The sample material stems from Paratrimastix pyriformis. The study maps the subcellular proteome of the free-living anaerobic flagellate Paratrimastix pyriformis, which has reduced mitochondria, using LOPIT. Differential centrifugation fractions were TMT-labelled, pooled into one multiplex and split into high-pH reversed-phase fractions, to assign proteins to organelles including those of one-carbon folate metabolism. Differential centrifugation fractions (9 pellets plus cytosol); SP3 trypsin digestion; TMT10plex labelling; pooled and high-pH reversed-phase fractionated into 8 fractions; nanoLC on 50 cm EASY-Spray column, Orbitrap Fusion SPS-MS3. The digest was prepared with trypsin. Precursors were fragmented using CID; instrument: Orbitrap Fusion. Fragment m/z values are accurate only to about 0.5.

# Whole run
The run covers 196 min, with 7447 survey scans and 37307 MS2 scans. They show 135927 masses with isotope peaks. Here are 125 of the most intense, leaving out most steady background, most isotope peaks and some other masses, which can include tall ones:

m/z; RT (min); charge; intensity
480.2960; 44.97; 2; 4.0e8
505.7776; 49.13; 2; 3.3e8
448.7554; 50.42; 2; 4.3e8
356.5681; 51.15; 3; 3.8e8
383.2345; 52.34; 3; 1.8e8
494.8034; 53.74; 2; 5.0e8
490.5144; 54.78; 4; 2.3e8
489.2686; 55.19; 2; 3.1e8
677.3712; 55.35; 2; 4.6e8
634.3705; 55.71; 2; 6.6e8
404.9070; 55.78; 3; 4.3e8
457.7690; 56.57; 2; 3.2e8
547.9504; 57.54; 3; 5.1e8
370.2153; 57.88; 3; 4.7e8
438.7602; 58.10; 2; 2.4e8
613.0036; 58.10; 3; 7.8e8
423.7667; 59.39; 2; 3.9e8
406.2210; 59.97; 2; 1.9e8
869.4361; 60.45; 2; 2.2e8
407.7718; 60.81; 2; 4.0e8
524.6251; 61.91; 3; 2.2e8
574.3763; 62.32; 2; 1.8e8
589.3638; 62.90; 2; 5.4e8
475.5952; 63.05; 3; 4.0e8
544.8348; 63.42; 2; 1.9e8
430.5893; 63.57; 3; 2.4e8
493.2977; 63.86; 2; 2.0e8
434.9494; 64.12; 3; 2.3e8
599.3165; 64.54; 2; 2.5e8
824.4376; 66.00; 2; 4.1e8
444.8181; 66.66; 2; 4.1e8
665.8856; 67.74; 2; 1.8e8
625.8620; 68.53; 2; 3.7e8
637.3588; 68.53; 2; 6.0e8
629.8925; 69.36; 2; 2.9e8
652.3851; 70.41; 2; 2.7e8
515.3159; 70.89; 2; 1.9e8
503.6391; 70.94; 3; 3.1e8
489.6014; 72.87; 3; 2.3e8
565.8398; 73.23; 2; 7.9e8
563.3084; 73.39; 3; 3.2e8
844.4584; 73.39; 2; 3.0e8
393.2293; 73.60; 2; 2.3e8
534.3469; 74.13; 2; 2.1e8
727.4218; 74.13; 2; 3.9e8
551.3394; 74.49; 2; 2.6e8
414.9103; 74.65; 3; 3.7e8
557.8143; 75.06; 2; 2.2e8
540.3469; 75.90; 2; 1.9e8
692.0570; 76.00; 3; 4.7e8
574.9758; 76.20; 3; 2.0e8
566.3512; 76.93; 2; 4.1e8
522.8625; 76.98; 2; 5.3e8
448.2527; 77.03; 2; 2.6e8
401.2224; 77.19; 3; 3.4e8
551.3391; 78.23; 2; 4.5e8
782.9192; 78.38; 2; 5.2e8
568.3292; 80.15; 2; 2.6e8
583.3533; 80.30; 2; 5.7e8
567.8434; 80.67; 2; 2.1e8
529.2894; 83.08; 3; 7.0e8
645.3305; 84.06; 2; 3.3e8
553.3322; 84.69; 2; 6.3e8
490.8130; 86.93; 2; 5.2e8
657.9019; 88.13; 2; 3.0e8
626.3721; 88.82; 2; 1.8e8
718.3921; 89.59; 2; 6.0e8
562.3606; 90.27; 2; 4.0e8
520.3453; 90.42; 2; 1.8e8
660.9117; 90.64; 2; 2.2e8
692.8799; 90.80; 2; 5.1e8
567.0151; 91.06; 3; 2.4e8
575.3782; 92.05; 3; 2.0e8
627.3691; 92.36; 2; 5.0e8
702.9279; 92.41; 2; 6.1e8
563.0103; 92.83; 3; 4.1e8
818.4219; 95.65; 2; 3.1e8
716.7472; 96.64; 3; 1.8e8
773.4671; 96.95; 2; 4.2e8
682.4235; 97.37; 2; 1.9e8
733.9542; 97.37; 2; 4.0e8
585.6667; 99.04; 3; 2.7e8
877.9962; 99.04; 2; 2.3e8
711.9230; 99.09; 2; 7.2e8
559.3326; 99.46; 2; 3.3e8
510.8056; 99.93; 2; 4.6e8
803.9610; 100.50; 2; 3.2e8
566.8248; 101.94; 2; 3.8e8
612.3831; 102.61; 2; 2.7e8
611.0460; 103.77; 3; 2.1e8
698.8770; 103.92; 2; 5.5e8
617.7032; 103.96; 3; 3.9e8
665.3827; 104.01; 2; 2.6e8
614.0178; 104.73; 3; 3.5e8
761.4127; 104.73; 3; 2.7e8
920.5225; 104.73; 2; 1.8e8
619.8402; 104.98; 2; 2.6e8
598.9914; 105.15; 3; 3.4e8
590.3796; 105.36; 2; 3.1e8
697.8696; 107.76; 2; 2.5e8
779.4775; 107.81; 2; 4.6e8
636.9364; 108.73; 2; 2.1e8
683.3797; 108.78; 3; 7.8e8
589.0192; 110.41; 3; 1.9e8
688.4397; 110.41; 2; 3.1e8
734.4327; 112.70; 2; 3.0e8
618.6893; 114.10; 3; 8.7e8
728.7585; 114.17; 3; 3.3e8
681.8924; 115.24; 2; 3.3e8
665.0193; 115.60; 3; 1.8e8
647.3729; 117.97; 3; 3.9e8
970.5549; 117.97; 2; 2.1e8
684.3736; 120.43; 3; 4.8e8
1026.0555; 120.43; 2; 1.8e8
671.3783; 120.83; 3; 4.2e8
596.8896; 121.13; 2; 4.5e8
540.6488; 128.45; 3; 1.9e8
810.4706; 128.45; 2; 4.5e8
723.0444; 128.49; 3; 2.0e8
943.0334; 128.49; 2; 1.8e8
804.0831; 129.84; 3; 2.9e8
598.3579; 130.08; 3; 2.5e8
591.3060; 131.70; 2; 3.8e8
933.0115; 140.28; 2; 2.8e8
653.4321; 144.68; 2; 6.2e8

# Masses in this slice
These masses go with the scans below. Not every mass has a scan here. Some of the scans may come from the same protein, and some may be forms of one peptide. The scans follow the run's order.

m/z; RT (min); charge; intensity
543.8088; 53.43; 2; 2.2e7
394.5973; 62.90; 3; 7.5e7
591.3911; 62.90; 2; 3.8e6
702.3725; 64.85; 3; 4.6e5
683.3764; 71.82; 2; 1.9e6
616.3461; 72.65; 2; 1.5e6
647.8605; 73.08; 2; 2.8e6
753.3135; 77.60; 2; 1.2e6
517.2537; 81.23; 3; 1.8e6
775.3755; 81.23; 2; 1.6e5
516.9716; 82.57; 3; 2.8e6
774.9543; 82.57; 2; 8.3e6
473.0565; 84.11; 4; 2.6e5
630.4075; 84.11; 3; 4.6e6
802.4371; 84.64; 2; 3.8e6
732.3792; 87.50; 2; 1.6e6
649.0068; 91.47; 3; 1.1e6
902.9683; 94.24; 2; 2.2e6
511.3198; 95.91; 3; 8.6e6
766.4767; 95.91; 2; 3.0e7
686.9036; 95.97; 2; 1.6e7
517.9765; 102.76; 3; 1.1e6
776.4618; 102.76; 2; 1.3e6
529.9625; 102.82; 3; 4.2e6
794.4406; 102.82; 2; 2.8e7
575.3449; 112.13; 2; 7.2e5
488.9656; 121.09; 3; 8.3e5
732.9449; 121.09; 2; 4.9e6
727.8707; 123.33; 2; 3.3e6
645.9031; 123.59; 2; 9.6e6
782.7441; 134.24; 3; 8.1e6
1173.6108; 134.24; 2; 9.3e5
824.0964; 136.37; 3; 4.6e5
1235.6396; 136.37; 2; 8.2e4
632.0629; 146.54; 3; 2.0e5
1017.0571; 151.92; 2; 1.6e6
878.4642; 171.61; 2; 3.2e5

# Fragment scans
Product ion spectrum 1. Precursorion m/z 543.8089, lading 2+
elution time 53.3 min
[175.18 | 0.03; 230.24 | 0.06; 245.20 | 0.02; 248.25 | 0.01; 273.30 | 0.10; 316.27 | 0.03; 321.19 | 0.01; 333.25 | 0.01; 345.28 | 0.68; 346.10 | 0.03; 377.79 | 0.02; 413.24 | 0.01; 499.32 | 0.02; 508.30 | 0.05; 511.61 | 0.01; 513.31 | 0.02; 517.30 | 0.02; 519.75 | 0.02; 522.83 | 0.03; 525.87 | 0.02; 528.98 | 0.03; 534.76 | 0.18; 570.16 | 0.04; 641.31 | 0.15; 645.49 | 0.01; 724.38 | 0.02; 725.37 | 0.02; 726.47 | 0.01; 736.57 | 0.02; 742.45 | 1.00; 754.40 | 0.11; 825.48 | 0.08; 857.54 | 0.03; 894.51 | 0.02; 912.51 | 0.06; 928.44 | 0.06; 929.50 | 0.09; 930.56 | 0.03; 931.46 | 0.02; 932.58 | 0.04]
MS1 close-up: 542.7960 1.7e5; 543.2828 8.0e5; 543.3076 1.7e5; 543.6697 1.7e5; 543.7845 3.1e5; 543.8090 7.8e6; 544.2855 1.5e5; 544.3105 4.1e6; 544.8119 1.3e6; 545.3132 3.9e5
Candidate sequences: {"(+229.16)-DPGAAIASR": "almost certain"}
Source protein: Phospholipase B-like (PAPYR_3662, A0ABQ8UPQ3)
Labelled peaks: {"y1": 175.18, "y2-NH3": 245.20, "y3-NH3": 316.27, "y3": 333.25, "b1": 345.28, "y5": 517.30, "p-H2O^2+": 534.76, "b5": 641.31, "y8-H2O": 724.38, "y8": 742.45, "b6": 754.40, "b7": 825.48, "b8-H2O": 894.51, "b8": 912.51}

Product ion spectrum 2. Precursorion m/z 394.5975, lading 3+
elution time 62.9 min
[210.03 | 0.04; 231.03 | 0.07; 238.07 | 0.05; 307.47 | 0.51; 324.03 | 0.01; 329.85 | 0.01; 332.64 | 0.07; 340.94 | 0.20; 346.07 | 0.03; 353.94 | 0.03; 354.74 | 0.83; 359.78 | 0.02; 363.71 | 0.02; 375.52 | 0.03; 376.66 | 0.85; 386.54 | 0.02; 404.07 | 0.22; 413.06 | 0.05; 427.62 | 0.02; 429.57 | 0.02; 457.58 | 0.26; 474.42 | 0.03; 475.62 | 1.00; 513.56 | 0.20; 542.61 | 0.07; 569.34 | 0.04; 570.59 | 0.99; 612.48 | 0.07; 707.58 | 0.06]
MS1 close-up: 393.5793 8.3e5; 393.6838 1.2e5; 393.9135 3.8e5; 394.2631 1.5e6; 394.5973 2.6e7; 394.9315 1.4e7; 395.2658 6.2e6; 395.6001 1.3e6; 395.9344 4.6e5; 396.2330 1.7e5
Candidate sequences: {"(+229.16)-VGALHVK(+229.16)": "almost certain"}
Source protein: Aspartate aminotransferase (PAPYR_930, A0ABQ8UXL7)
Labelled peaks: {"y4^2+": 363.71, "y1": 376.66, "b2": 386.54, "b6^2+": 404.07, "a3": 429.57, "b3": 457.58, "y2": 475.62, "b4": 570.59, "b5": 707.58}

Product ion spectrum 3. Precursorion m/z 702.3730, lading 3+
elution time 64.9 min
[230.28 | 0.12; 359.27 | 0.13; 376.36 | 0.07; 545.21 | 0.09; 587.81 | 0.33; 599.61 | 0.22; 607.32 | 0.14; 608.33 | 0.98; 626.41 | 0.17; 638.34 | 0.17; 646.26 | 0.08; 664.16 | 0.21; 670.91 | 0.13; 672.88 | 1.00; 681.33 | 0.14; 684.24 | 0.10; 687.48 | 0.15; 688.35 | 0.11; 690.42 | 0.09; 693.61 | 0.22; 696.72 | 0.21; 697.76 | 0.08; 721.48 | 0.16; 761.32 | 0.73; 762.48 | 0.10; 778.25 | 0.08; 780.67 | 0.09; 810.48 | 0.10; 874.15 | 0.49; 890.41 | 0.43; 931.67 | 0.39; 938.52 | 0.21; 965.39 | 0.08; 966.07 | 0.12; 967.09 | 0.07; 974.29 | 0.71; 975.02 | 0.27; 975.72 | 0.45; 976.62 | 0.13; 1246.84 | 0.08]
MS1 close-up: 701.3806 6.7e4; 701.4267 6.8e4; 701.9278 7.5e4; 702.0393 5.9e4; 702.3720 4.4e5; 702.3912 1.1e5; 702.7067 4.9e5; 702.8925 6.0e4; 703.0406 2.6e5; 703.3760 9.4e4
Candidate sequences: {"(+229.16)-EWTDEQRPINGSSK(+229.16)": "almost certain"}
Source protein: 2-phosphoglycerate kinase (PAPYR_7519, A0ABQ8UCX0)
Labelled peaks: {"b1": 359.27, "y1": 376.36, "b2": 545.21, "b7^2+": 587.81, "y9-H2O^2+": 599.61, "y4": 607.32, "y9^2+": 608.33, "b3": 646.26, "y10^2+": 672.88, "p-H2O^3+": 696.72, "y5": 721.48, "b4": 761.32, "b4 13C": 762.48, "b11^2+": 778.25, "y13^2+": 874.15, "b5": 890.41, "y7": 931.67}

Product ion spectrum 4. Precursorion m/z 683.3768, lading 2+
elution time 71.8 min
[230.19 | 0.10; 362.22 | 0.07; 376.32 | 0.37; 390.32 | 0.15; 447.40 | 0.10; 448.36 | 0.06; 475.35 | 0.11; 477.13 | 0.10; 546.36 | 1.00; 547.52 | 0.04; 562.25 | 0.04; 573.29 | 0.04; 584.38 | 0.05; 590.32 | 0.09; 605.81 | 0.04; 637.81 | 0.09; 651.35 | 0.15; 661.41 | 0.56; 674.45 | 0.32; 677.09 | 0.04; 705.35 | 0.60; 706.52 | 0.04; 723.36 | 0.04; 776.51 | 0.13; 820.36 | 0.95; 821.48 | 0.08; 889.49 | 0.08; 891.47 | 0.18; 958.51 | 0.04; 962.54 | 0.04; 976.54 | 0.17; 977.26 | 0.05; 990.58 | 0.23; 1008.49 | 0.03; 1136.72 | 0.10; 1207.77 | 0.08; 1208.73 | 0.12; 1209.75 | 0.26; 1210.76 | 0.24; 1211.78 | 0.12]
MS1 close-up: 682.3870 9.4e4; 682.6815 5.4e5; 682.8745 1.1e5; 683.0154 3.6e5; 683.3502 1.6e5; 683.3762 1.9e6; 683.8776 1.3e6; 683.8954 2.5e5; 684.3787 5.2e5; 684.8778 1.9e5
Candidate sequences: {"(+229.16)-C(+57.02)SLDDAVK(+229.16)": "almost certain"}
Source protein: Protein kinase domain-containing protein (PAPYR_9454, A0ABQ8U8A8)
Labelled peaks: {"a1": 362.22, "y1": 376.32, "b1": 390.32, "y2": 475.35, "b2": 477.13, "y3": 546.36, "y3 13C": 547.52, "a3": 562.25, "b3-NH3": 573.29, "b3": 590.32, "y4": 661.41, "p-H2O^2+": 674.45, "b4": 705.35, "b4 13C": 706.52, "y5": 776.51, "b5": 820.36, "b5 13C": 821.48, "y6": 889.49, "b6": 891.47, "y7-H2O": 958.51, "a7": 962.54, "y7": 976.54, "b7": 990.58}

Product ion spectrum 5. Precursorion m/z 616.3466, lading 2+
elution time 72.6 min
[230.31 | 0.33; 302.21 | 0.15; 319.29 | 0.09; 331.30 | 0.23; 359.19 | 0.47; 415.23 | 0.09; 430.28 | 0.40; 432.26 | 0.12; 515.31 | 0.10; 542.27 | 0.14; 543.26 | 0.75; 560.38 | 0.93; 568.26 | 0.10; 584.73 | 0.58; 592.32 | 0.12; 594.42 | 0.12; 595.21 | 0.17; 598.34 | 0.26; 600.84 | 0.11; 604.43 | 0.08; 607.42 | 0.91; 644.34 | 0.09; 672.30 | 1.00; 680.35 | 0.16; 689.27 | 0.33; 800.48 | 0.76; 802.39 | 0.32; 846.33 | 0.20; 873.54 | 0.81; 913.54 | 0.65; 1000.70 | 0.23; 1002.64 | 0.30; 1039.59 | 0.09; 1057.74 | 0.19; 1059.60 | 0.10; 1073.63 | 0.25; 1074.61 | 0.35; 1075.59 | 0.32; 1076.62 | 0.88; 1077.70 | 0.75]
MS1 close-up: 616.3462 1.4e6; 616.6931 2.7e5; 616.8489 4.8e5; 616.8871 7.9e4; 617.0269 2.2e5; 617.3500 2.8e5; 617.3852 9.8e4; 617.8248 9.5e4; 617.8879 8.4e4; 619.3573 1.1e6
Candidate sequences: {"(+229.16)-EALEQLSGR": "almost certain"}
Source protein: TIGR02452 family protein (PAPYR_5793, A0ABQ8UHX8)
Labelled peaks: {"y3-NH3": 302.21, "y3": 319.29, "a1": 331.30, "b1": 359.19, "y4-NH3": 415.23, "b2": 430.28, "y4": 432.26, "a3": 515.31, "y5-H2O": 542.27, "b3": 543.26, "y5": 560.38, "p-H2O^2+": 607.42, "b4": 672.30, "y6": 689.27, "b5": 800.48, "y7": 802.39, "y8": 873.54, "b6": 913.54, "b7": 1000.70, "b8-H2O": 1039.59, "b8": 1057.74}

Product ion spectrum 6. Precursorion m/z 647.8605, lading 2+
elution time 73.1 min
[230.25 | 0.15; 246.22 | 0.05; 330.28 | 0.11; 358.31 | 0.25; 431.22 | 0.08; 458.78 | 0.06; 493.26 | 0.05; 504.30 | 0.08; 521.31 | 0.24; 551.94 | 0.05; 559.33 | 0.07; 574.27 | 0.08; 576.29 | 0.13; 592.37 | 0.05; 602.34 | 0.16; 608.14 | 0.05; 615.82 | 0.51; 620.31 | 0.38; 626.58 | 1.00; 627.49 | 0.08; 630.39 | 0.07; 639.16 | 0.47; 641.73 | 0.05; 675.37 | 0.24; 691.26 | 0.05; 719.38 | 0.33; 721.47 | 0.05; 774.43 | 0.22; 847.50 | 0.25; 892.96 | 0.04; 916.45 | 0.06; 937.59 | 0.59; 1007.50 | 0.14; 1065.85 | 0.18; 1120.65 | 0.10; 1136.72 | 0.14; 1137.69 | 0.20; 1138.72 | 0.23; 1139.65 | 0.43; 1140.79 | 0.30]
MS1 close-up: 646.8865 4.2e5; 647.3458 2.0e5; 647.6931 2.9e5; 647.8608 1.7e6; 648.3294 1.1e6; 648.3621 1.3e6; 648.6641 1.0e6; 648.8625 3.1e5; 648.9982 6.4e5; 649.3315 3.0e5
Candidate sequences: {"(+229.16)-QYVVQC(+57.02)LR": "almost certain"}
Source protein: non-specific serine/threonine protein kinase (PAPYR_10385, A0ABQ8UBR8)
Labelled peaks: {"a1": 330.28, "b1": 358.31, "y3-NH3": 431.22, "a2": 493.26, "b2-NH3": 504.30, "b2": 521.31, "y4-NH3": 559.33, "y4": 576.29, "a3": 592.37, "b3-H2O": 602.34, "b3": 620.31, "p-H2O^2+": 639.16, "y5": 675.37, "b4": 719.38, "y6": 774.43, "b5": 847.50, "y7": 937.59, "b6": 1007.50, "b7": 1120.65}

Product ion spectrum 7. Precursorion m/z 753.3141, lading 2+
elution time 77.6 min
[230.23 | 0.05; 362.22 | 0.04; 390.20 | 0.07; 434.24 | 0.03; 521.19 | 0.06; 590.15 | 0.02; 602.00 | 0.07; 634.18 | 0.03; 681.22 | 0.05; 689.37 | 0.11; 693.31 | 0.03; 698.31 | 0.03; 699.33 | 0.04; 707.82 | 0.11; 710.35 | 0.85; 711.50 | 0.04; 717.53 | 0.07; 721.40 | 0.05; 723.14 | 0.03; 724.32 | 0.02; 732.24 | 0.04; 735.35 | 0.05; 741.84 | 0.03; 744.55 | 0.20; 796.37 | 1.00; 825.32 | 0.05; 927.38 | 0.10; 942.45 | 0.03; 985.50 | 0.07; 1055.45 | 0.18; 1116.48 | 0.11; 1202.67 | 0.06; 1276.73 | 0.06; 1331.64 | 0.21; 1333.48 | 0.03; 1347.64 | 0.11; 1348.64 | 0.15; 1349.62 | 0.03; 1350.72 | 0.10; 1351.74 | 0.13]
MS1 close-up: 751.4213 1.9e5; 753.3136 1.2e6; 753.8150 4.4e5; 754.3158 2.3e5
Candidate sequences: {"(+229.16)-C(+57.02)MC(+57.02)DMQFER": "almost certain"}
Source protein: Vesicle-associated membrane protein 7B (PAPYR_5991, A0ABQ8UK34)
Labelled peaks: {"a1": 362.22, "b1": 390.20, "y3-NH3": 434.24, "b2": 521.19, "b3": 681.22, "y5-NH3": 693.31, "y5": 710.35, "y5 13C": 711.50, "p-H2O^2+": 744.55, "b4": 796.37, "y6": 825.32, "b5": 927.38, "y7": 985.50, "b6": 1055.45, "y8": 1116.48, "b7": 1202.67, "b8": 1331.64}

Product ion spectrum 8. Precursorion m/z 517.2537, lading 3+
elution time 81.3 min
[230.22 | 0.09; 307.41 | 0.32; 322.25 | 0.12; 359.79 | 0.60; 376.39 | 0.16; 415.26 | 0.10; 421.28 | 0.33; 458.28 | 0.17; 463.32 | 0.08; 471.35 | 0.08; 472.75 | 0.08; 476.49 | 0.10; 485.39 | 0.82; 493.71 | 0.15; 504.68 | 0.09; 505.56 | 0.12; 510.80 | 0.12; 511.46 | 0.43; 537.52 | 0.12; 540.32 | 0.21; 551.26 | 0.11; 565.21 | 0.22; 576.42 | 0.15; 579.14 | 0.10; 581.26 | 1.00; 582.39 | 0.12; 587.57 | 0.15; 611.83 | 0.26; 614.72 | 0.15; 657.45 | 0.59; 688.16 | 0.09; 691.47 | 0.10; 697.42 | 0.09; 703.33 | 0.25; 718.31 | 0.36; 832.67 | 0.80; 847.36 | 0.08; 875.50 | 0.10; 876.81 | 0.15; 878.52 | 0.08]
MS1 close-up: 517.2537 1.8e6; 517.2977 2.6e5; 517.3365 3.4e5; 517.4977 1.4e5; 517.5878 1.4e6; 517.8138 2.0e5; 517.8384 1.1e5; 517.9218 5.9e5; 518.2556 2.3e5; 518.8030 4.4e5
Candidate sequences: {"(+229.16)-YFYEHC(+57.02)VFR": "almost certain"}
Source protein: 2-phosphoglycerate kinase (PAPYR_7519, A0ABQ8UCX0)
Labelled peaks: {"y2": 322.25, "y5^2+": 359.79, "y3": 421.28, "b5-H2O^2+": 476.49, "b5^2+": 485.39, "p-H2O^3+": 511.46, "b2": 540.32, "b6^2+": 565.21, "y8^2+": 579.14, "y4": 581.26, "y4 13C": 582.39, "b7^2+": 614.72, "b3": 703.33, "y5": 718.31, "y6": 847.36}

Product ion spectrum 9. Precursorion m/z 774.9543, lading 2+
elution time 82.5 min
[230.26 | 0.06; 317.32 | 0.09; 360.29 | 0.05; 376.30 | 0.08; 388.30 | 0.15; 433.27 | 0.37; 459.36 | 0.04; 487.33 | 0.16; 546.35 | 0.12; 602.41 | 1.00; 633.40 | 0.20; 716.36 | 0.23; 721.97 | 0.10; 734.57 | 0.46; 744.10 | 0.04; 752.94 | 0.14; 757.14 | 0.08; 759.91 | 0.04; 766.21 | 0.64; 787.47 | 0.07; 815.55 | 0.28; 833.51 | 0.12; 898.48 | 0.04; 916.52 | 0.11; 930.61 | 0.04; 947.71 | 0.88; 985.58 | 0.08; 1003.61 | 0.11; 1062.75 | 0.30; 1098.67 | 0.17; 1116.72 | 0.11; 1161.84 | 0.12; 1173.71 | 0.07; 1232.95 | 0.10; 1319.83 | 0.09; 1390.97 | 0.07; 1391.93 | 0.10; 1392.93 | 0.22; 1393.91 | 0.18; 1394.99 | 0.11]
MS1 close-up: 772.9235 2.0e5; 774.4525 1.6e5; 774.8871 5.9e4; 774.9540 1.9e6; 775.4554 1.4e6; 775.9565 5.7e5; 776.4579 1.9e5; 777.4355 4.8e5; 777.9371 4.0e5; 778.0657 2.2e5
Candidate sequences: {"(+229.16)-SAVDNVTSIGK(+229.16)": "almost certain"}
Source protein: guanylate kinase (PAPYR_2132, A0ABQ8USY2)
Labelled peaks: {"b1": 317.32, "a2": 360.29, "y1": 376.30, "b2": 388.30, "y2": 433.27, "a3": 459.36, "b3": 487.33, "y3": 546.35, "b4": 602.41, "y4": 633.40, "b5": 716.36, "y5": 734.57, "p-H2O^2+": 766.21, "a6": 787.47, "b6": 815.55, "y6": 833.51, "b7-H2O": 898.48, "b7": 916.52, "y7-NH3": 930.61, "y7": 947.71, "b8-H2O": 985.58, "b8": 1003.61, "y8": 1062.75, "b9-H2O": 1098.67, "b9": 1116.72, "y9": 1161.84, "b10": 1173.71, "y10": 1232.95}

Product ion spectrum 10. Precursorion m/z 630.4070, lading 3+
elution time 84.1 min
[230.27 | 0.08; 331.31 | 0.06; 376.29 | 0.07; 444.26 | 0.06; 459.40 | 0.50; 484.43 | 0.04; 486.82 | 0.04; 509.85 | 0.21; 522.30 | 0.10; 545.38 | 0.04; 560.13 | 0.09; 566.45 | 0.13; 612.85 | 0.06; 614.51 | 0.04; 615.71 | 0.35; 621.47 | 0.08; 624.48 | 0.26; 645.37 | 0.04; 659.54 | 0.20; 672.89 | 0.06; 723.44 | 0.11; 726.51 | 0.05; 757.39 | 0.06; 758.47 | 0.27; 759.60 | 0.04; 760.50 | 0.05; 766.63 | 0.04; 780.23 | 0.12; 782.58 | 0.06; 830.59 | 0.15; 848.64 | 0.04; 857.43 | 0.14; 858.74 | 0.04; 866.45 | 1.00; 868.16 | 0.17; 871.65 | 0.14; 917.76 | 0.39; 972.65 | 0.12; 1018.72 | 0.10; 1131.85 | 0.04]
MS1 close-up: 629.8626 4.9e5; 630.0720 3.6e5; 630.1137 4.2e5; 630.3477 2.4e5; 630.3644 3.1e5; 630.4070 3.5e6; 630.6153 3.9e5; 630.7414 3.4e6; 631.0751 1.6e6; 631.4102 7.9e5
Candidate sequences: {"(+229.16)-TITNVLTPSK(+229.16)K(+229.16)": "almost certain"}
Source protein: Rho-related protein rac1A (PAPYR_7226, A0ABQ8UJ44)
Labelled peaks: {"b1": 331.31, "y1": 376.29, "b2": 444.26, "y4^2+": 459.40, "b7^2+": 486.82, "y5^2+": 509.85, "b3": 545.38, "y6^2+": 566.45, "y7^2+": 615.71, "p-H2O^3+": 624.48, "b4": 659.54, "y8^2+": 672.89, "y9^2+": 723.44, "b10^2+": 757.39, "b5": 758.47, "b5 13C": 759.60, "y10^2+": 780.23, "b6": 871.65, "y4": 917.76, "b7": 972.65, "y5": 1018.72, "y6": 1131.85}

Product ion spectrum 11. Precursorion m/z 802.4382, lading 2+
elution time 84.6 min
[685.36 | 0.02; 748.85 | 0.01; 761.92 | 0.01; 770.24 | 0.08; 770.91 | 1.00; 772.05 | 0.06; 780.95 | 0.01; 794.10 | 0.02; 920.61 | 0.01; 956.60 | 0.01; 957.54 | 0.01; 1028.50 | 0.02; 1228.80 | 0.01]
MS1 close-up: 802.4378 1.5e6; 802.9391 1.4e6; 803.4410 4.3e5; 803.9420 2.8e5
Candidate sequences: {"(+229.16)-M(+15.99)SIAGLTPANVER": "about even"}
Source protein: Aspartate aminotransferase (PAPYR_930, A0ABQ8UXL7), if the peptide is right
Labelled peaks: none made

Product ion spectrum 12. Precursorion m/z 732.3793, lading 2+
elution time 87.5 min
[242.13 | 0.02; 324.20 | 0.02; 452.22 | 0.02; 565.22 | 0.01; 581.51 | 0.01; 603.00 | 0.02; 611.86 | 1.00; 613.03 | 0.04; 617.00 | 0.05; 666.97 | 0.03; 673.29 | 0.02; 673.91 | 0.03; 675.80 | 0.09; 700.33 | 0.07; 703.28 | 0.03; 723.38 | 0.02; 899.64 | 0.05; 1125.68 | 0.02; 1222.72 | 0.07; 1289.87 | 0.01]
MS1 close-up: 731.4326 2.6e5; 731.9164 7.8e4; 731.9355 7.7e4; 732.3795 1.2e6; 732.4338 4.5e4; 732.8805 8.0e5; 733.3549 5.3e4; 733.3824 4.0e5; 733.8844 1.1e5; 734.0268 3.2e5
Candidate sequences: {"(+42.01)-AQPPEPVSQEALR": "almost certain"}
Source protein: Protein kinase domain-containing protein (PAPYR_9454, A0ABQ8U8A8)
Labelled peaks: {"b2": 242.13, "y11^2+": 611.86, "y12-H2O^2+": 666.97, "y12^2+": 675.80, "y6": 703.28, "p-H2O^2+": 723.38, "y8": 899.64, "y10": 1125.68, "y11": 1222.72}

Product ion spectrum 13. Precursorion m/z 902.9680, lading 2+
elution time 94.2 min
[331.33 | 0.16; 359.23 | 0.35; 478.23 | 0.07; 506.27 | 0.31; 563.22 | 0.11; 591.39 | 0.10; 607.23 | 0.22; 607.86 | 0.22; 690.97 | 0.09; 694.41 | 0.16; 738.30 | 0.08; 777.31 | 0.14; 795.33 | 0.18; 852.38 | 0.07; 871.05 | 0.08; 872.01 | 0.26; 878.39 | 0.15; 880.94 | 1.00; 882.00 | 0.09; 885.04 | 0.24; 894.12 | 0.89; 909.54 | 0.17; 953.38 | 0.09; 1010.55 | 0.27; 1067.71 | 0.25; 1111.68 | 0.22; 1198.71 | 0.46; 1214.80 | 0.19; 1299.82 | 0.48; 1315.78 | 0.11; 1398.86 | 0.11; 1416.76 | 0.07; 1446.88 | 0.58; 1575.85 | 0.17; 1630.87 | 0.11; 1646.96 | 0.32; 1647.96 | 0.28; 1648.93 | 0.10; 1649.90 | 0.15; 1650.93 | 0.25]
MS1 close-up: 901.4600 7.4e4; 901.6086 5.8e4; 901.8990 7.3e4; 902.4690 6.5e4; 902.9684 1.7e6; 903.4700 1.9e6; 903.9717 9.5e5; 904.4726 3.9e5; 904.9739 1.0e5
Candidate sequences: {"(+229.16)-EFTSTTGNFTTITR": "almost certain"}
Source protein: Vesicle-associated membrane protein 7B (PAPYR_5991, A0ABQ8UK34)
Labelled peaks: {"a1": 331.33, "b1": 359.23, "a2": 478.23, "b2": 506.27, "y5": 591.39, "b3": 607.23, "b4": 694.41, "y6": 738.30, "b5-H2O": 777.31, "b5": 795.33, "y7": 852.38, "b6-H2O": 878.39, "p-H2O^2+": 894.12, "y8": 909.54, "b7": 953.38, "y9": 1010.55, "b8": 1067.71, "y10": 1111.68, "y11": 1198.71, "b9": 1214.80, "y12": 1299.82, "b10": 1315.78, "b11-H2O": 1398.86, "b11": 1416.76, "y13": 1446.88, "b13": 1630.87}

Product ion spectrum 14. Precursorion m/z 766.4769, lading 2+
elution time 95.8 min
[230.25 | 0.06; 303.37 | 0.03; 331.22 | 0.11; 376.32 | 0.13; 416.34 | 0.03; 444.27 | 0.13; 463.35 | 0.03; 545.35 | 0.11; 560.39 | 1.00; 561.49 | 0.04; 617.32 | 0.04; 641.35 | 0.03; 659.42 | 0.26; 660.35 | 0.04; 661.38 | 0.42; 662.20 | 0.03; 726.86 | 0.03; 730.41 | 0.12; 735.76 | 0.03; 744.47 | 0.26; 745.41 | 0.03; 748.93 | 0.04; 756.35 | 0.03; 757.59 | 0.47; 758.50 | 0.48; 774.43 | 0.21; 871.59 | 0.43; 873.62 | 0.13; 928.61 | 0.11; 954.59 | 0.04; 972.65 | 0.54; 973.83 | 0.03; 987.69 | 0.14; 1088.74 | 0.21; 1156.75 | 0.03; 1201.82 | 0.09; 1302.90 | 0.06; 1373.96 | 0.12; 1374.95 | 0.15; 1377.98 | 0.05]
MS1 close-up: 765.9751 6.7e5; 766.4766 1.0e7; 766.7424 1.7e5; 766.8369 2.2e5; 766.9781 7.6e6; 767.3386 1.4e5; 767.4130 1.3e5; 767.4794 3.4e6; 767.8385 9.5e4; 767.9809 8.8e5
Relative to scan 10, the neutral mass is about 357.26 Da lighter. Shared peaks include scan 10's b1, b2, b3, b4, b5, b6, b7 and y1. Moved by the same mass: that scan's y4 to 560.39 (y3 here), y5 to 661.38 (y4 here), y6 to 774.43 (y5 here).
Candidate sequences: {"(+229.16)-TITNVLTPSK(+229.16)": "almost certain"}
Source protein: Rho-related protein rac1A (PAPYR_7226, A0ABQ8UJ44)
Labelled peaks: {"a1": 303.37, "b1": 331.22, "y1": 376.32, "a2": 416.34, "b2": 444.27, "y2": 463.35, "b3": 545.35, "y3": 560.39, "y3 13C": 561.49, "b4-H2O": 641.35, "b4": 659.42, "b4 13C": 660.35, "y4": 661.38, "y4 13C": 662.20, "a5": 730.41, "p-H2O^2+": 757.59, "b5": 758.50, "y5": 774.43, "b6": 871.59, "y6": 873.62, "b7-H2O": 954.59, "b7": 972.65, "b7 13C": 973.83, "y7": 987.69, "y8": 1088.74, "b9": 1156.75, "y9": 1201.82}

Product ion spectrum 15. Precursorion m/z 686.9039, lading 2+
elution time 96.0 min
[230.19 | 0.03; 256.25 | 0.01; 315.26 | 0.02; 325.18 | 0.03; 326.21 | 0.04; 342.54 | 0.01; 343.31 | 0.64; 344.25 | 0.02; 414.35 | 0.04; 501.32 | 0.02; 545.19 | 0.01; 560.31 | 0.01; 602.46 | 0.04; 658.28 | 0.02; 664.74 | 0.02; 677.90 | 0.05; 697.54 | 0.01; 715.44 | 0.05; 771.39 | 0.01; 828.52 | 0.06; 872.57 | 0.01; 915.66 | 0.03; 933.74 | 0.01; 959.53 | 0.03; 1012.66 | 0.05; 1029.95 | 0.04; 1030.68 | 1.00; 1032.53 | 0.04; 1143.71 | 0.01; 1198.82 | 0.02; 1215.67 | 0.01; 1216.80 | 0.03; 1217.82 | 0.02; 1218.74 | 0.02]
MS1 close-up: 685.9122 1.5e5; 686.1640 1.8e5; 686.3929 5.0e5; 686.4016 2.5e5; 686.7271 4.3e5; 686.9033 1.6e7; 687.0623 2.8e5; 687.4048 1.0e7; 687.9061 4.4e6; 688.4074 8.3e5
Candidate sequences: {"(+229.16)-IASTILSDPAR": "almost certain"}
Source protein: Aspartate aminotransferase (PAPYR_930, A0ABQ8UXL7)
Labelled peaks: {"y3-H2O": 325.18, "y3-NH3": 326.21, "y3 or b1": 343.31, "b2": 414.35, "b3": 501.32, "b4": 602.46, "p-H2O^2+": 677.90, "b5-H2O": 697.54, "b5": 715.44, "b6": 828.52, "b7": 915.66, "y9": 959.53, "y10 or b8": 1030.68, "b10": 1198.82}

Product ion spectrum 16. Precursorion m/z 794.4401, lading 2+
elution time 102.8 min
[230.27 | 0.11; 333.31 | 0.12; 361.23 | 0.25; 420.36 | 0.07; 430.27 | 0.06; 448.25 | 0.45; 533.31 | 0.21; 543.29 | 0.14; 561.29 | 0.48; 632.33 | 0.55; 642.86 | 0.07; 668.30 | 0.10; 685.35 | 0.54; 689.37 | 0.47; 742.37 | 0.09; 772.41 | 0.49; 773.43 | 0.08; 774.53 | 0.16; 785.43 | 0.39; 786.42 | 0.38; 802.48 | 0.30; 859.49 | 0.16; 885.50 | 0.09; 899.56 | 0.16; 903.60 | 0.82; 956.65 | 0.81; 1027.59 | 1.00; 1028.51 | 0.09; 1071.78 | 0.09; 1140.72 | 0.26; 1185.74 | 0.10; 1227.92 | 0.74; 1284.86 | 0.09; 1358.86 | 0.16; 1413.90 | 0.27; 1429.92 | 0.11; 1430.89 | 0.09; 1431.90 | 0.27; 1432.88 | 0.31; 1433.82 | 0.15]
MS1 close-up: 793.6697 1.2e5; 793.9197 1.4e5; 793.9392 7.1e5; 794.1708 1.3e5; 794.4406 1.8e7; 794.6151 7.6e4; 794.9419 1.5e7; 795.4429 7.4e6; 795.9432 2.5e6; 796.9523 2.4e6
Candidate sequences: {"(+229.16)-MSIAGLTPANVER": "almost certain"}
Source protein: Aspartate aminotransferase (PAPYR_930, A0ABQ8UXL7)
Labelled peaks: {"a1": 333.31, "b1": 361.23, "a2": 420.36, "b2-H2O": 430.27, "b2": 448.25, "a3": 533.31, "b3-H2O": 543.29, "b3": 561.29, "b4": 632.33, "b11^2+": 642.86, "y6-NH3": 668.30, "y6": 685.35, "b5": 689.37, "a6": 774.53, "p-H2O^2+": 785.43, "y7": 786.42, "b6": 802.48, "b7-H2O": 885.50, "y8": 899.56, "b7": 903.60, "y9": 956.65, "y10": 1027.59, "y10 13C": 1028.51, "b9": 1071.78, "y11": 1140.72, "b10": 1185.74, "y12": 1227.92, "b11": 1284.86, "b12": 1413.90}

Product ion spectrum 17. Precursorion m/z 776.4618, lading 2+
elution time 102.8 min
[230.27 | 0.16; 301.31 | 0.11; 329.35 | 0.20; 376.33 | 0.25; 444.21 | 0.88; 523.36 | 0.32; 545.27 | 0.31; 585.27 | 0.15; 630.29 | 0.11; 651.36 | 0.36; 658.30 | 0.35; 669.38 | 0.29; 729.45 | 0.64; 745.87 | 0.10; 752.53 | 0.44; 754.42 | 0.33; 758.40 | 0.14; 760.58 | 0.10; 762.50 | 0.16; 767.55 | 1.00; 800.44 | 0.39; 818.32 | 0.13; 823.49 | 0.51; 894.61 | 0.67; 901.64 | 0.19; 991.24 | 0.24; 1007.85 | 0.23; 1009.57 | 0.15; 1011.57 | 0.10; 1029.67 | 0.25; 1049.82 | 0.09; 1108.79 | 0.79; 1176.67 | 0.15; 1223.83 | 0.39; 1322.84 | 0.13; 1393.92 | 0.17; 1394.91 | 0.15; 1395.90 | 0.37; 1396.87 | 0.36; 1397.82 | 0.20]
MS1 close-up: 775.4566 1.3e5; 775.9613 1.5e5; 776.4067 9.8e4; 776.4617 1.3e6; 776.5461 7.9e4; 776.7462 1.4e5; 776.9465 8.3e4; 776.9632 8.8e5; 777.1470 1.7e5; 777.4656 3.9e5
Candidate sequences: {"(+229.16)-VDTLAATQFK(+229.16)": "almost certain"}
Source protein: Protein kinase domain-containing protein (PAPYR_9454, A0ABQ8U8A8)
Labelled peaks: {"a1": 301.31, "b1": 329.35, "y1": 376.33, "b2": 444.21, "y2": 523.36, "b3": 545.27, "a4": 630.29, "y3": 651.36, "b4": 658.30, "b5": 729.45, "y4": 752.53, "p-H2O^2+": 767.55, "b6": 800.44, "y5": 823.49, "y6": 894.61, "b7": 901.64, "y7": 1007.85, "b8-H2O": 1011.57, "b8": 1029.67, "y8": 1108.79, "b9": 1176.67, "y9": 1223.83}

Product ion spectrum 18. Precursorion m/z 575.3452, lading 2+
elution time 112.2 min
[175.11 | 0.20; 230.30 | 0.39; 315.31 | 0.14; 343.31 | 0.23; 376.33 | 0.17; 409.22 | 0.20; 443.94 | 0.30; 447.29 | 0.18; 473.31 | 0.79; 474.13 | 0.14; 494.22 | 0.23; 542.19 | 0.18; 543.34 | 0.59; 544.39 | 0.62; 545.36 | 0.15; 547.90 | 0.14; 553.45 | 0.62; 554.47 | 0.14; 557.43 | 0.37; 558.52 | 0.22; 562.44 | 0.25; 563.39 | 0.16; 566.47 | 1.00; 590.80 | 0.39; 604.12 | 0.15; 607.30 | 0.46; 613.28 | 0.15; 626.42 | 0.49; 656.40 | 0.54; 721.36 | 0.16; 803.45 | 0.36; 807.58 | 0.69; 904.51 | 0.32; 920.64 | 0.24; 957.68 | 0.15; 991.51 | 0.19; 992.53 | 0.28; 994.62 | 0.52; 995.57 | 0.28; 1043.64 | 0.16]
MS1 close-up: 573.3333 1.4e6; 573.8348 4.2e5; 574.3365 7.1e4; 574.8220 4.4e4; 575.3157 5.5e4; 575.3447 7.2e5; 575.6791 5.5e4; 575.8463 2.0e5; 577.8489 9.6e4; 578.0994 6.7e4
Candidate sequences: {"(+229.16)-LAELFTAR": "almost certain"}
Source protein: Aspartate aminotransferase (PAPYR_930, A0ABQ8UXL7)
Labelled peaks: {"y1": 175.11, "a1": 315.31, "b1": 343.31, "y4": 494.22, "b3": 543.34, "p-H2O^2+": 566.47, "y5": 607.30, "b4": 656.40, "b5": 803.45, "y7": 807.58, "b6": 904.51}

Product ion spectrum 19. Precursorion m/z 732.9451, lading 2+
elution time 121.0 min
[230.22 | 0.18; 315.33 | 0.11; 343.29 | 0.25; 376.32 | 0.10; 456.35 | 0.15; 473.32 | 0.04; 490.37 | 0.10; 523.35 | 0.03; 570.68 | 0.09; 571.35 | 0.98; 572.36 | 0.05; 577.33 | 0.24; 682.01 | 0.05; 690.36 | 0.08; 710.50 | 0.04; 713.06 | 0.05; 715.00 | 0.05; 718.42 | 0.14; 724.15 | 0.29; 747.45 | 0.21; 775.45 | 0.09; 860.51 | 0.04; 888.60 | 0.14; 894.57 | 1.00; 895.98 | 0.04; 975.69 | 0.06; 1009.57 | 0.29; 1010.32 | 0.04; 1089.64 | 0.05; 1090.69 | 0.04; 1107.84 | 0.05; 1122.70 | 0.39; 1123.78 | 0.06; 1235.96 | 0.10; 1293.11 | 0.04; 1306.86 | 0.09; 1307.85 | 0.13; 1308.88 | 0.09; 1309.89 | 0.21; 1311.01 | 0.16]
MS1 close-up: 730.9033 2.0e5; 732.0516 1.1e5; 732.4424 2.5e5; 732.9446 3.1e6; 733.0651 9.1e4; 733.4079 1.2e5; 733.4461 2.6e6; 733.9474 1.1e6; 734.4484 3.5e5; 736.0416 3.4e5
Candidate sequences: {"(+229.16)-IIDFGLSNK(+229.16)": "almost certain"}
Source protein: non-specific serine/threonine protein kinase (PAPYR_10385, A0ABQ8UBR8)
Labelled peaks: {"a1": 315.33, "b1": 343.29, "y1": 376.32, "b2": 456.35, "y2-NH3": 473.32, "y2": 490.37, "b3": 571.35, "b3 13C": 572.36, "y3": 577.33, "y4": 690.36, "b4": 718.42, "p-H2O^2+": 724.15, "y5": 747.45, "b5": 775.45, "a6": 860.51, "b6": 888.60, "y6": 894.57, "b7": 975.69, "y7": 1009.57, "b8": 1089.64, "b8 13C": 1090.69, "y8": 1122.70, "y8 13C": 1123.78}

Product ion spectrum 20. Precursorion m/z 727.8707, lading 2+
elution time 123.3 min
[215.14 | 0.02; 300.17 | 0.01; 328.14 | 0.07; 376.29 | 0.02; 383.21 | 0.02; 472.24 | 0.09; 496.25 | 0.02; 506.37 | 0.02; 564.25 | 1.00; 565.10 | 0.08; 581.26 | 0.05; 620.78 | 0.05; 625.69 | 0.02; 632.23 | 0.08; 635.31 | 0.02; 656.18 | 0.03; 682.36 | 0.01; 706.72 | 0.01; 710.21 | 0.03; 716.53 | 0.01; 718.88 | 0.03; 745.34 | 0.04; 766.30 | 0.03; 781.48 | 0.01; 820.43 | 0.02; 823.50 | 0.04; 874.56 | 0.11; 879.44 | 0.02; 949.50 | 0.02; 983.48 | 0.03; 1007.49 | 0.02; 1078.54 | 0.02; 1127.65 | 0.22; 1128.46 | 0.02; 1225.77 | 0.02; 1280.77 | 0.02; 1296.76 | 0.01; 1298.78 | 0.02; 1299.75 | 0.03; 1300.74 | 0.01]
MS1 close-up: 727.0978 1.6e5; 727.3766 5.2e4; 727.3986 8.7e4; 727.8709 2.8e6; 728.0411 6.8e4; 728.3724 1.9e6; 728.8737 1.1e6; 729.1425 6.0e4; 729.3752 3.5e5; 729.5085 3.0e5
Candidate sequences: {"(+229.16)-FEEMLQC(+57.02)LR": "highly likely"}
Source protein: Aspartate aminotransferase (PAPYR_930, A0ABQ8UXL7)
Labelled peaks: {"b2": 506.37, "b3": 635.31, "p-H2O^2+": 718.88, "b4": 766.30, "y6": 820.43, "b5": 879.44, "y7": 949.50, "b6": 1007.49, "y8": 1078.54}

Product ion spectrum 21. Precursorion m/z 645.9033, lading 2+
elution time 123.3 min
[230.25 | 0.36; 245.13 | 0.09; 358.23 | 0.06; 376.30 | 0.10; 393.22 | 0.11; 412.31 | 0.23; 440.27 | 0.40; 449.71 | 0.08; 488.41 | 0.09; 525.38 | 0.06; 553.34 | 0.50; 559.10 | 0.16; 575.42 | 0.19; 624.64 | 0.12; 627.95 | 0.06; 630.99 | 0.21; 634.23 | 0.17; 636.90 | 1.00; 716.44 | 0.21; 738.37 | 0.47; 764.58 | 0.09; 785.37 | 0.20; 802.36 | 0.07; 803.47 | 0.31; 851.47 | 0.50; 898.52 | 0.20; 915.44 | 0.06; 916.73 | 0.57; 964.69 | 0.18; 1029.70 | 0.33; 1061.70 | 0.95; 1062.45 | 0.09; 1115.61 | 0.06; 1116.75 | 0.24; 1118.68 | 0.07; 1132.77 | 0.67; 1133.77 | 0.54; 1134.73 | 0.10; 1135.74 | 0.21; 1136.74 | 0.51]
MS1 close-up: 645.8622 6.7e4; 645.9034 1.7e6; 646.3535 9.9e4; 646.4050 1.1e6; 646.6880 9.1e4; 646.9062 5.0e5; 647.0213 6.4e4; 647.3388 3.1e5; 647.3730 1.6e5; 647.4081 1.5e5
Candidate sequences: {"(+229.16)-PIIYSLISR": "almost certain"}
Source protein: Vesicle-associated membrane protein 7B (PAPYR_5991, A0ABQ8UK34)
Labelled peaks: {"y2-NH3 or y4^2+": 245.13, "y3-NH3": 358.23, "a2": 412.31, "b2": 440.27, "y4": 488.41, "a3": 525.38, "b3": 553.34, "y5": 575.42, "p-H2O^2+": 636.90, "b4": 716.44, "y6": 738.37, "b5-H2O": 785.37, "b5": 803.47, "y7": 851.47, "b6-H2O": 898.52, "y8": 964.69, "b7": 1029.70, "b8": 1116.75}

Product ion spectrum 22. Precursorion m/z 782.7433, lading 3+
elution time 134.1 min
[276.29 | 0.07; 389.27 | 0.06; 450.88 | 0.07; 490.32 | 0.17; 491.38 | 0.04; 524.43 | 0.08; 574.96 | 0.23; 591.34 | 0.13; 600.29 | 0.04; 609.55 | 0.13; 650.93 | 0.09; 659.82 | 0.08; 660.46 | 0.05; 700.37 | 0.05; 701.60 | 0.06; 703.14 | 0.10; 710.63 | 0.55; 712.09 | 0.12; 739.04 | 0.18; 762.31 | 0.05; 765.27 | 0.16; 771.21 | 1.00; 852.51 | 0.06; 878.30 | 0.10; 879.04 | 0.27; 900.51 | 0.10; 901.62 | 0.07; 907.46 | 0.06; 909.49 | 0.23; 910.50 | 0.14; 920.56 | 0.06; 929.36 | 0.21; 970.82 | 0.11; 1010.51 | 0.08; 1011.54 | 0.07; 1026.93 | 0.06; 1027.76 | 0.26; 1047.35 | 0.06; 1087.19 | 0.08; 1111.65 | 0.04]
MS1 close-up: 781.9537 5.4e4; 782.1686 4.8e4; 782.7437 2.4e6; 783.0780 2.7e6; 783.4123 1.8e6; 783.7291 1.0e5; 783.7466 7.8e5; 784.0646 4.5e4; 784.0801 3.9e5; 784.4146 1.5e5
Compared with scan 13, the neutral mass is about 541.29 Da heavier. Recurring here: scan 13's y5, y7, y8, y9 and y10. Shifted by that mass: that scan's b1 to 900.51 (b7 here).
Candidate sequences: {"(+229.16)-GSNVLAEFTSTTGNFTTITR": "almost certain"}
Source protein: Vesicle-associated membrane protein 7B (PAPYR_5991, A0ABQ8UK34)
Labelled peaks: {"y2": 276.29, "y3": 389.27, "y4": 490.32, "y4 13C": 491.38, "b8^2+": 524.43, "b9^2+": 574.96, "y5": 591.34, "y11^2+": 600.29, "b10-H2O^2+": 609.55, "b11-H2O^2+": 659.82, "b5": 700.37, "b12-H2O^2+": 710.63, "b13-H2O^2+": 739.04, "y7": 852.51, "b15^2+": 878.30, "b7": 900.51, "b7 13C": 901.62, "y8": 909.49, "y8 13C": 910.50, "y9": 1010.51, "y9 13C": 1011.54, "y10": 1111.65}

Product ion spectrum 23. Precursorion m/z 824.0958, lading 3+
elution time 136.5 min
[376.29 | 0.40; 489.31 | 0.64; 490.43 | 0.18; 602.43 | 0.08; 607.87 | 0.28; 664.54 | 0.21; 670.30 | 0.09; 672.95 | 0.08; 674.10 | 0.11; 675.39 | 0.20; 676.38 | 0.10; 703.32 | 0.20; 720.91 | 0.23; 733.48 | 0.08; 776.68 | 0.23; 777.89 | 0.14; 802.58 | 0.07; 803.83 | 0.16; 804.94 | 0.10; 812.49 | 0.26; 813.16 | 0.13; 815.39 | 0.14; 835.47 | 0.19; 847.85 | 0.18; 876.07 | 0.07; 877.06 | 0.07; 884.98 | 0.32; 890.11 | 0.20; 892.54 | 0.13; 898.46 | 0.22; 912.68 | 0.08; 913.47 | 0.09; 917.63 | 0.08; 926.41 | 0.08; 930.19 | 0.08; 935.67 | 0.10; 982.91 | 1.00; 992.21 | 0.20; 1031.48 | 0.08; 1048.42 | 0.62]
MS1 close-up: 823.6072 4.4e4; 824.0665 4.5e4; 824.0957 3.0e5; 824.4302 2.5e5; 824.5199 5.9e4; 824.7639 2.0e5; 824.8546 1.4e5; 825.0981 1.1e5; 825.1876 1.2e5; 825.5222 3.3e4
Candidate sequences: {"(+229.16)-TEFSVVNGDC(+57.02)VDAATWLK(+229.16)": "highly likely"}
Source protein: TIGR02452 family protein (PAPYR_5793, A0ABQ8UHX8)
Labelled peaks: {"y1": 376.29, "y2": 489.31, "y2 13C": 490.43, "b10^2+": 670.30, "y3": 675.39, "y4 or b12^2+": 776.68, "b13^2+": 812.49, "b14^2+": 847.85, "b6": 892.54, "b15^2+": 898.46, "b16-H2O^2+": 982.91, "b17^2+": 1048.42}

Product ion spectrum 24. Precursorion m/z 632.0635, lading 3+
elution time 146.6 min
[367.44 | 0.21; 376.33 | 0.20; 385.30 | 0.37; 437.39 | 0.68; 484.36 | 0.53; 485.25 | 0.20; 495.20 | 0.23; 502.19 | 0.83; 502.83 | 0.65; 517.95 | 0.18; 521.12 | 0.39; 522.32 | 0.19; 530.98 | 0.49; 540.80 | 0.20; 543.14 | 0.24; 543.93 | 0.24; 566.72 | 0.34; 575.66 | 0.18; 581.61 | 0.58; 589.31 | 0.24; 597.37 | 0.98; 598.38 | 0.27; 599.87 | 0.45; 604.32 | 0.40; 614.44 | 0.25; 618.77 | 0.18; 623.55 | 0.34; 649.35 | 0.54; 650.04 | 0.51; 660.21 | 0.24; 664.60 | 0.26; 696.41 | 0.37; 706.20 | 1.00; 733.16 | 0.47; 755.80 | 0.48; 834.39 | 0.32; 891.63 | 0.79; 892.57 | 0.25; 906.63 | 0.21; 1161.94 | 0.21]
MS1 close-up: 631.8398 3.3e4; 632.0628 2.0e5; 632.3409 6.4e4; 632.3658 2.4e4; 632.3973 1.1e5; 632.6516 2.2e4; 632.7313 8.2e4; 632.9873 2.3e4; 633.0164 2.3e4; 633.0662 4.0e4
Candidate sequences: {"(+229.16)-YQIVTGPPLVIVPLR": "almost certain"}
Source protein: Protein kinase domain-containing protein (PAPYR_9454, A0ABQ8U8A8)
Labelled peaks: {"b4^2+ or y3-H2O": 367.44, "y3": 385.30, "y4": 484.36, "y4 13C": 485.25, "b7^2+": 495.20, "y9^2+": 502.19, "b2": 521.12, "y10^2+": 530.98, "b8^2+": 543.14, "y11^2+": 581.61, "y5": 597.37, "y5 13C": 598.38, "b9^2+": 599.87, "b10^2+": 649.35, "y6": 696.41, "b11^2+": 706.20, "b12^2+": 755.80, "b5": 834.39, "b6": 891.63, "b6 13C": 892.57, "y8": 906.63, "y11": 1161.94}

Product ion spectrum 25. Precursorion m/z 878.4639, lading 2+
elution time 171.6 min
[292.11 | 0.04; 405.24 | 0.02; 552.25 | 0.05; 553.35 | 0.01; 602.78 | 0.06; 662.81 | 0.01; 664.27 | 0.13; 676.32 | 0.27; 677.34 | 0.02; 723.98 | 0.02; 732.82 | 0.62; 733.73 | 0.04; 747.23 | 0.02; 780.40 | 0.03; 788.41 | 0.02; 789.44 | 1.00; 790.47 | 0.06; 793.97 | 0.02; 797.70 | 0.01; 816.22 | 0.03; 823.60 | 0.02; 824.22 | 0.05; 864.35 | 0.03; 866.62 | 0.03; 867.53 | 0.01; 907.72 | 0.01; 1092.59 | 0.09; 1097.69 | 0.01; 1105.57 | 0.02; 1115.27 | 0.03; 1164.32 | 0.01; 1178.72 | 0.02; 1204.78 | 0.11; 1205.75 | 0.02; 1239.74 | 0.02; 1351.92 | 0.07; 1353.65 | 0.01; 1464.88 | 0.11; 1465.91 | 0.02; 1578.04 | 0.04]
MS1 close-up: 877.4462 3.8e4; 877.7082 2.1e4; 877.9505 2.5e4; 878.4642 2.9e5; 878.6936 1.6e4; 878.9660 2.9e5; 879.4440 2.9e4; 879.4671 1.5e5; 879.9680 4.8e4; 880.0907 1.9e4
Candidate sequences: {"(+229.16)-SLSFPQTDVFLIC(+57.02)": "almost certain"}
Source protein: Rho-related protein rac1A (PAPYR_7226, A0ABQ8UJ44)
Labelled peaks: {"y2": 292.11, "y3": 405.24, "y4": 552.25, "y4 13C": 553.35, "b4": 664.27, "y9": 1092.59, "b8": 1105.57, "b9": 1204.78, "b9 13C": 1205.75, "b10": 1351.92, "b11": 1464.88, "b11 13C": 1465.91, "b12": 1578.04}

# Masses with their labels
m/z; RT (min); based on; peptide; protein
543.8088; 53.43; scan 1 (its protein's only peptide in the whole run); (+229.16)-DPGAAIASR; Phospholipase B-like (A0ABQ8UPQ3) (rests on one peptide)
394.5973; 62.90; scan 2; (+229.16)-VGALHVK(+229.16); Aspartate aminotransferase (A0ABQ8UXL7)
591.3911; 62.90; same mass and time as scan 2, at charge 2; (+229.16)-VGALHVK(+229.16); Aspartate aminotransferase (A0ABQ8UXL7)
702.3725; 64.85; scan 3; (+229.16)-EWTDEQRPINGSSK(+229.16); 2-phosphoglycerate kinase (A0ABQ8UCX0)
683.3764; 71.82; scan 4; (+229.16)-C(+57.02)SLDDAVK(+229.16); Protein kinase domain-containing protein (A0ABQ8U8A8)
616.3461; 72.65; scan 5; (+229.16)-EALEQLSGR; TIGR02452 family protein (A0ABQ8UHX8)
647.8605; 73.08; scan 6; (+229.16)-QYVVQC(+57.02)LR; non-specific serine/threonine protein kinase (A0ABQ8UBR8)
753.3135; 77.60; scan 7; (+229.16)-C(+57.02)MC(+57.02)DMQFER; Vesicle-associated membrane protein 7B (A0ABQ8UK34)
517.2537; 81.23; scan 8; (+229.16)-YFYEHC(+57.02)VFR; 2-phosphoglycerate kinase (A0ABQ8UCX0)
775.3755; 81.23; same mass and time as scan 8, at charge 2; (+229.16)-YFYEHC(+57.02)VFR; 2-phosphoglycerate kinase (A0ABQ8UCX0)
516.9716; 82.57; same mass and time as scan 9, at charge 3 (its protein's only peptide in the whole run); (+229.16)-SAVDNVTSIGK(+229.16); guanylate kinase (A0ABQ8USY2) (rests on one peptide)
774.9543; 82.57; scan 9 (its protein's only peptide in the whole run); (+229.16)-SAVDNVTSIGK(+229.16); guanylate kinase (A0ABQ8USY2) (rests on one peptide)
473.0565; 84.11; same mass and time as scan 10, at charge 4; (+229.16)-TITNVLTPSK(+229.16)K(+229.16); Rho-related protein rac1A (A0ABQ8UJ44)
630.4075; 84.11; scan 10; (+229.16)-TITNVLTPSK(+229.16)K(+229.16); Rho-related protein rac1A (A0ABQ8UJ44)
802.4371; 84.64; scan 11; (+229.16)-M(+15.99)SIAGLTPANVER (uncertain); Aspartate aminotransferase (A0ABQ8UXL7), if the peptide is right
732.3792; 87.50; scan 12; (+42.01)-AQPPEPVSQEALR; Protein kinase domain-containing protein (A0ABQ8U8A8)
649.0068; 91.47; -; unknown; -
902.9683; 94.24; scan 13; (+229.16)-EFTSTTGNFTTITR; Vesicle-associated membrane protein 7B (A0ABQ8UK34)
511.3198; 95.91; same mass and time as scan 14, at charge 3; (+229.16)-TITNVLTPSK(+229.16); Rho-related protein rac1A (A0ABQ8UJ44)
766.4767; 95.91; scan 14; (+229.16)-TITNVLTPSK(+229.16); Rho-related protein rac1A (A0ABQ8UJ44)
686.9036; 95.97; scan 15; (+229.16)-IASTILSDPAR; Aspartate aminotransferase (A0ABQ8UXL7)
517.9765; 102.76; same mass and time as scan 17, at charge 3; (+229.16)-VDTLAATQFK(+229.16); Protein kinase domain-containing protein (A0ABQ8U8A8)
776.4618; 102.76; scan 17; (+229.16)-VDTLAATQFK(+229.16); Protein kinase domain-containing protein (A0ABQ8U8A8)
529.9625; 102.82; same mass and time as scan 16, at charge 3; (+229.16)-MSIAGLTPANVER; Aspartate aminotransferase (A0ABQ8UXL7)
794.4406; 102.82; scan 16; (+229.16)-MSIAGLTPANVER; Aspartate aminotransferase (A0ABQ8UXL7)
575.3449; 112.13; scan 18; (+229.16)-LAELFTAR; Aspartate aminotransferase (A0ABQ8UXL7)
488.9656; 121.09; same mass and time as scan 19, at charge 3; (+229.16)-IIDFGLSNK(+229.16); non-specific serine/threonine protein kinase (A0ABQ8UBR8)
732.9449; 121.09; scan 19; (+229.16)-IIDFGLSNK(+229.16); non-specific serine/threonine protein kinase (A0ABQ8UBR8)
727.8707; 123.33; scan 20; (+229.16)-FEEMLQC(+57.02)LR; Aspartate aminotransferase (A0ABQ8UXL7)
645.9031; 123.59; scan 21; (+229.16)-PIIYSLISR; Vesicle-associated membrane protein 7B (A0ABQ8UK34)
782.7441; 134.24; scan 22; (+229.16)-GSNVLAEFTSTTGNFTTITR; Vesicle-associated membrane protein 7B (A0ABQ8UK34)
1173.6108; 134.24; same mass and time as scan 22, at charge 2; (+229.16)-GSNVLAEFTSTTGNFTTITR; Vesicle-associated membrane protein 7B (A0ABQ8UK34)
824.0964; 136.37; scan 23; (+229.16)-TEFSVVNGDC(+57.02)VDAATWLK(+229.16); TIGR02452 family protein (A0ABQ8UHX8)
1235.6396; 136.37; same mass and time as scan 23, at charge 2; (+229.16)-TEFSVVNGDC(+57.02)VDAATWLK(+229.16); TIGR02452 family protein (A0ABQ8UHX8)
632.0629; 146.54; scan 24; (+229.16)-YQIVTGPPLVIVPLR; Protein kinase domain-containing protein (A0ABQ8U8A8)
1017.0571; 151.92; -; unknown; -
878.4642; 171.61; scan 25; (+229.16)-SLSFPQTDVFLIC(+57.02); Rho-related protein rac1A (A0ABQ8UJ44)

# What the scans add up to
- Scans 2, 15, 16, 18 and 20: 5 peptides of Aspartate aminotransferase (PAPYR_930, A0ABQ8UXL7). These scans cover residues 170-178, 208-215, 268-274, 306-316 and 388-400 of its 416 residues. Scan 11 may belong here too.
- Scans 3 and 8: 2 peptides of 2-phosphoglycerate kinase (PAPYR_7519, A0ABQ8UCX0). These scans cover residues 206-219 and 257-265 of its 1113 residues.
- Scans 4, 12, 17 and 24: 4 peptides of Protein kinase domain-containing protein (PAPYR_9454, A0ABQ8U8A8). These scans cover residues 2-14, 96-110, 820-829 and 1579-1586 of its 1752 residues.
- Scans 5 and 23: 2 peptides of TIGR02452 family protein (PAPYR_5793, A0ABQ8UHX8). These scans cover residues 76-93 and 254-262 of its 302 residues.
- Scans 6 and 19: 2 peptides of non-specific serine/threonine protein kinase (PAPYR_10385, A0ABQ8UBR8). These scans cover residues 177-185 and 327-334 of its 905 residues.
- Scans 7, 13, 21 and 22: 4 peptides of Vesicle-associated membrane protein 7B (PAPYR_5991, A0ABQ8UK34). These scans cover residues 2-30 and 64-72 of its 219 residues.
- Scans 10, 14 and 25: 3 peptides of Rho-related protein rac1A (PAPYR_7226, A0ABQ8UJ44). These scans cover residues 101-113 and 201-211 of its 222 residues.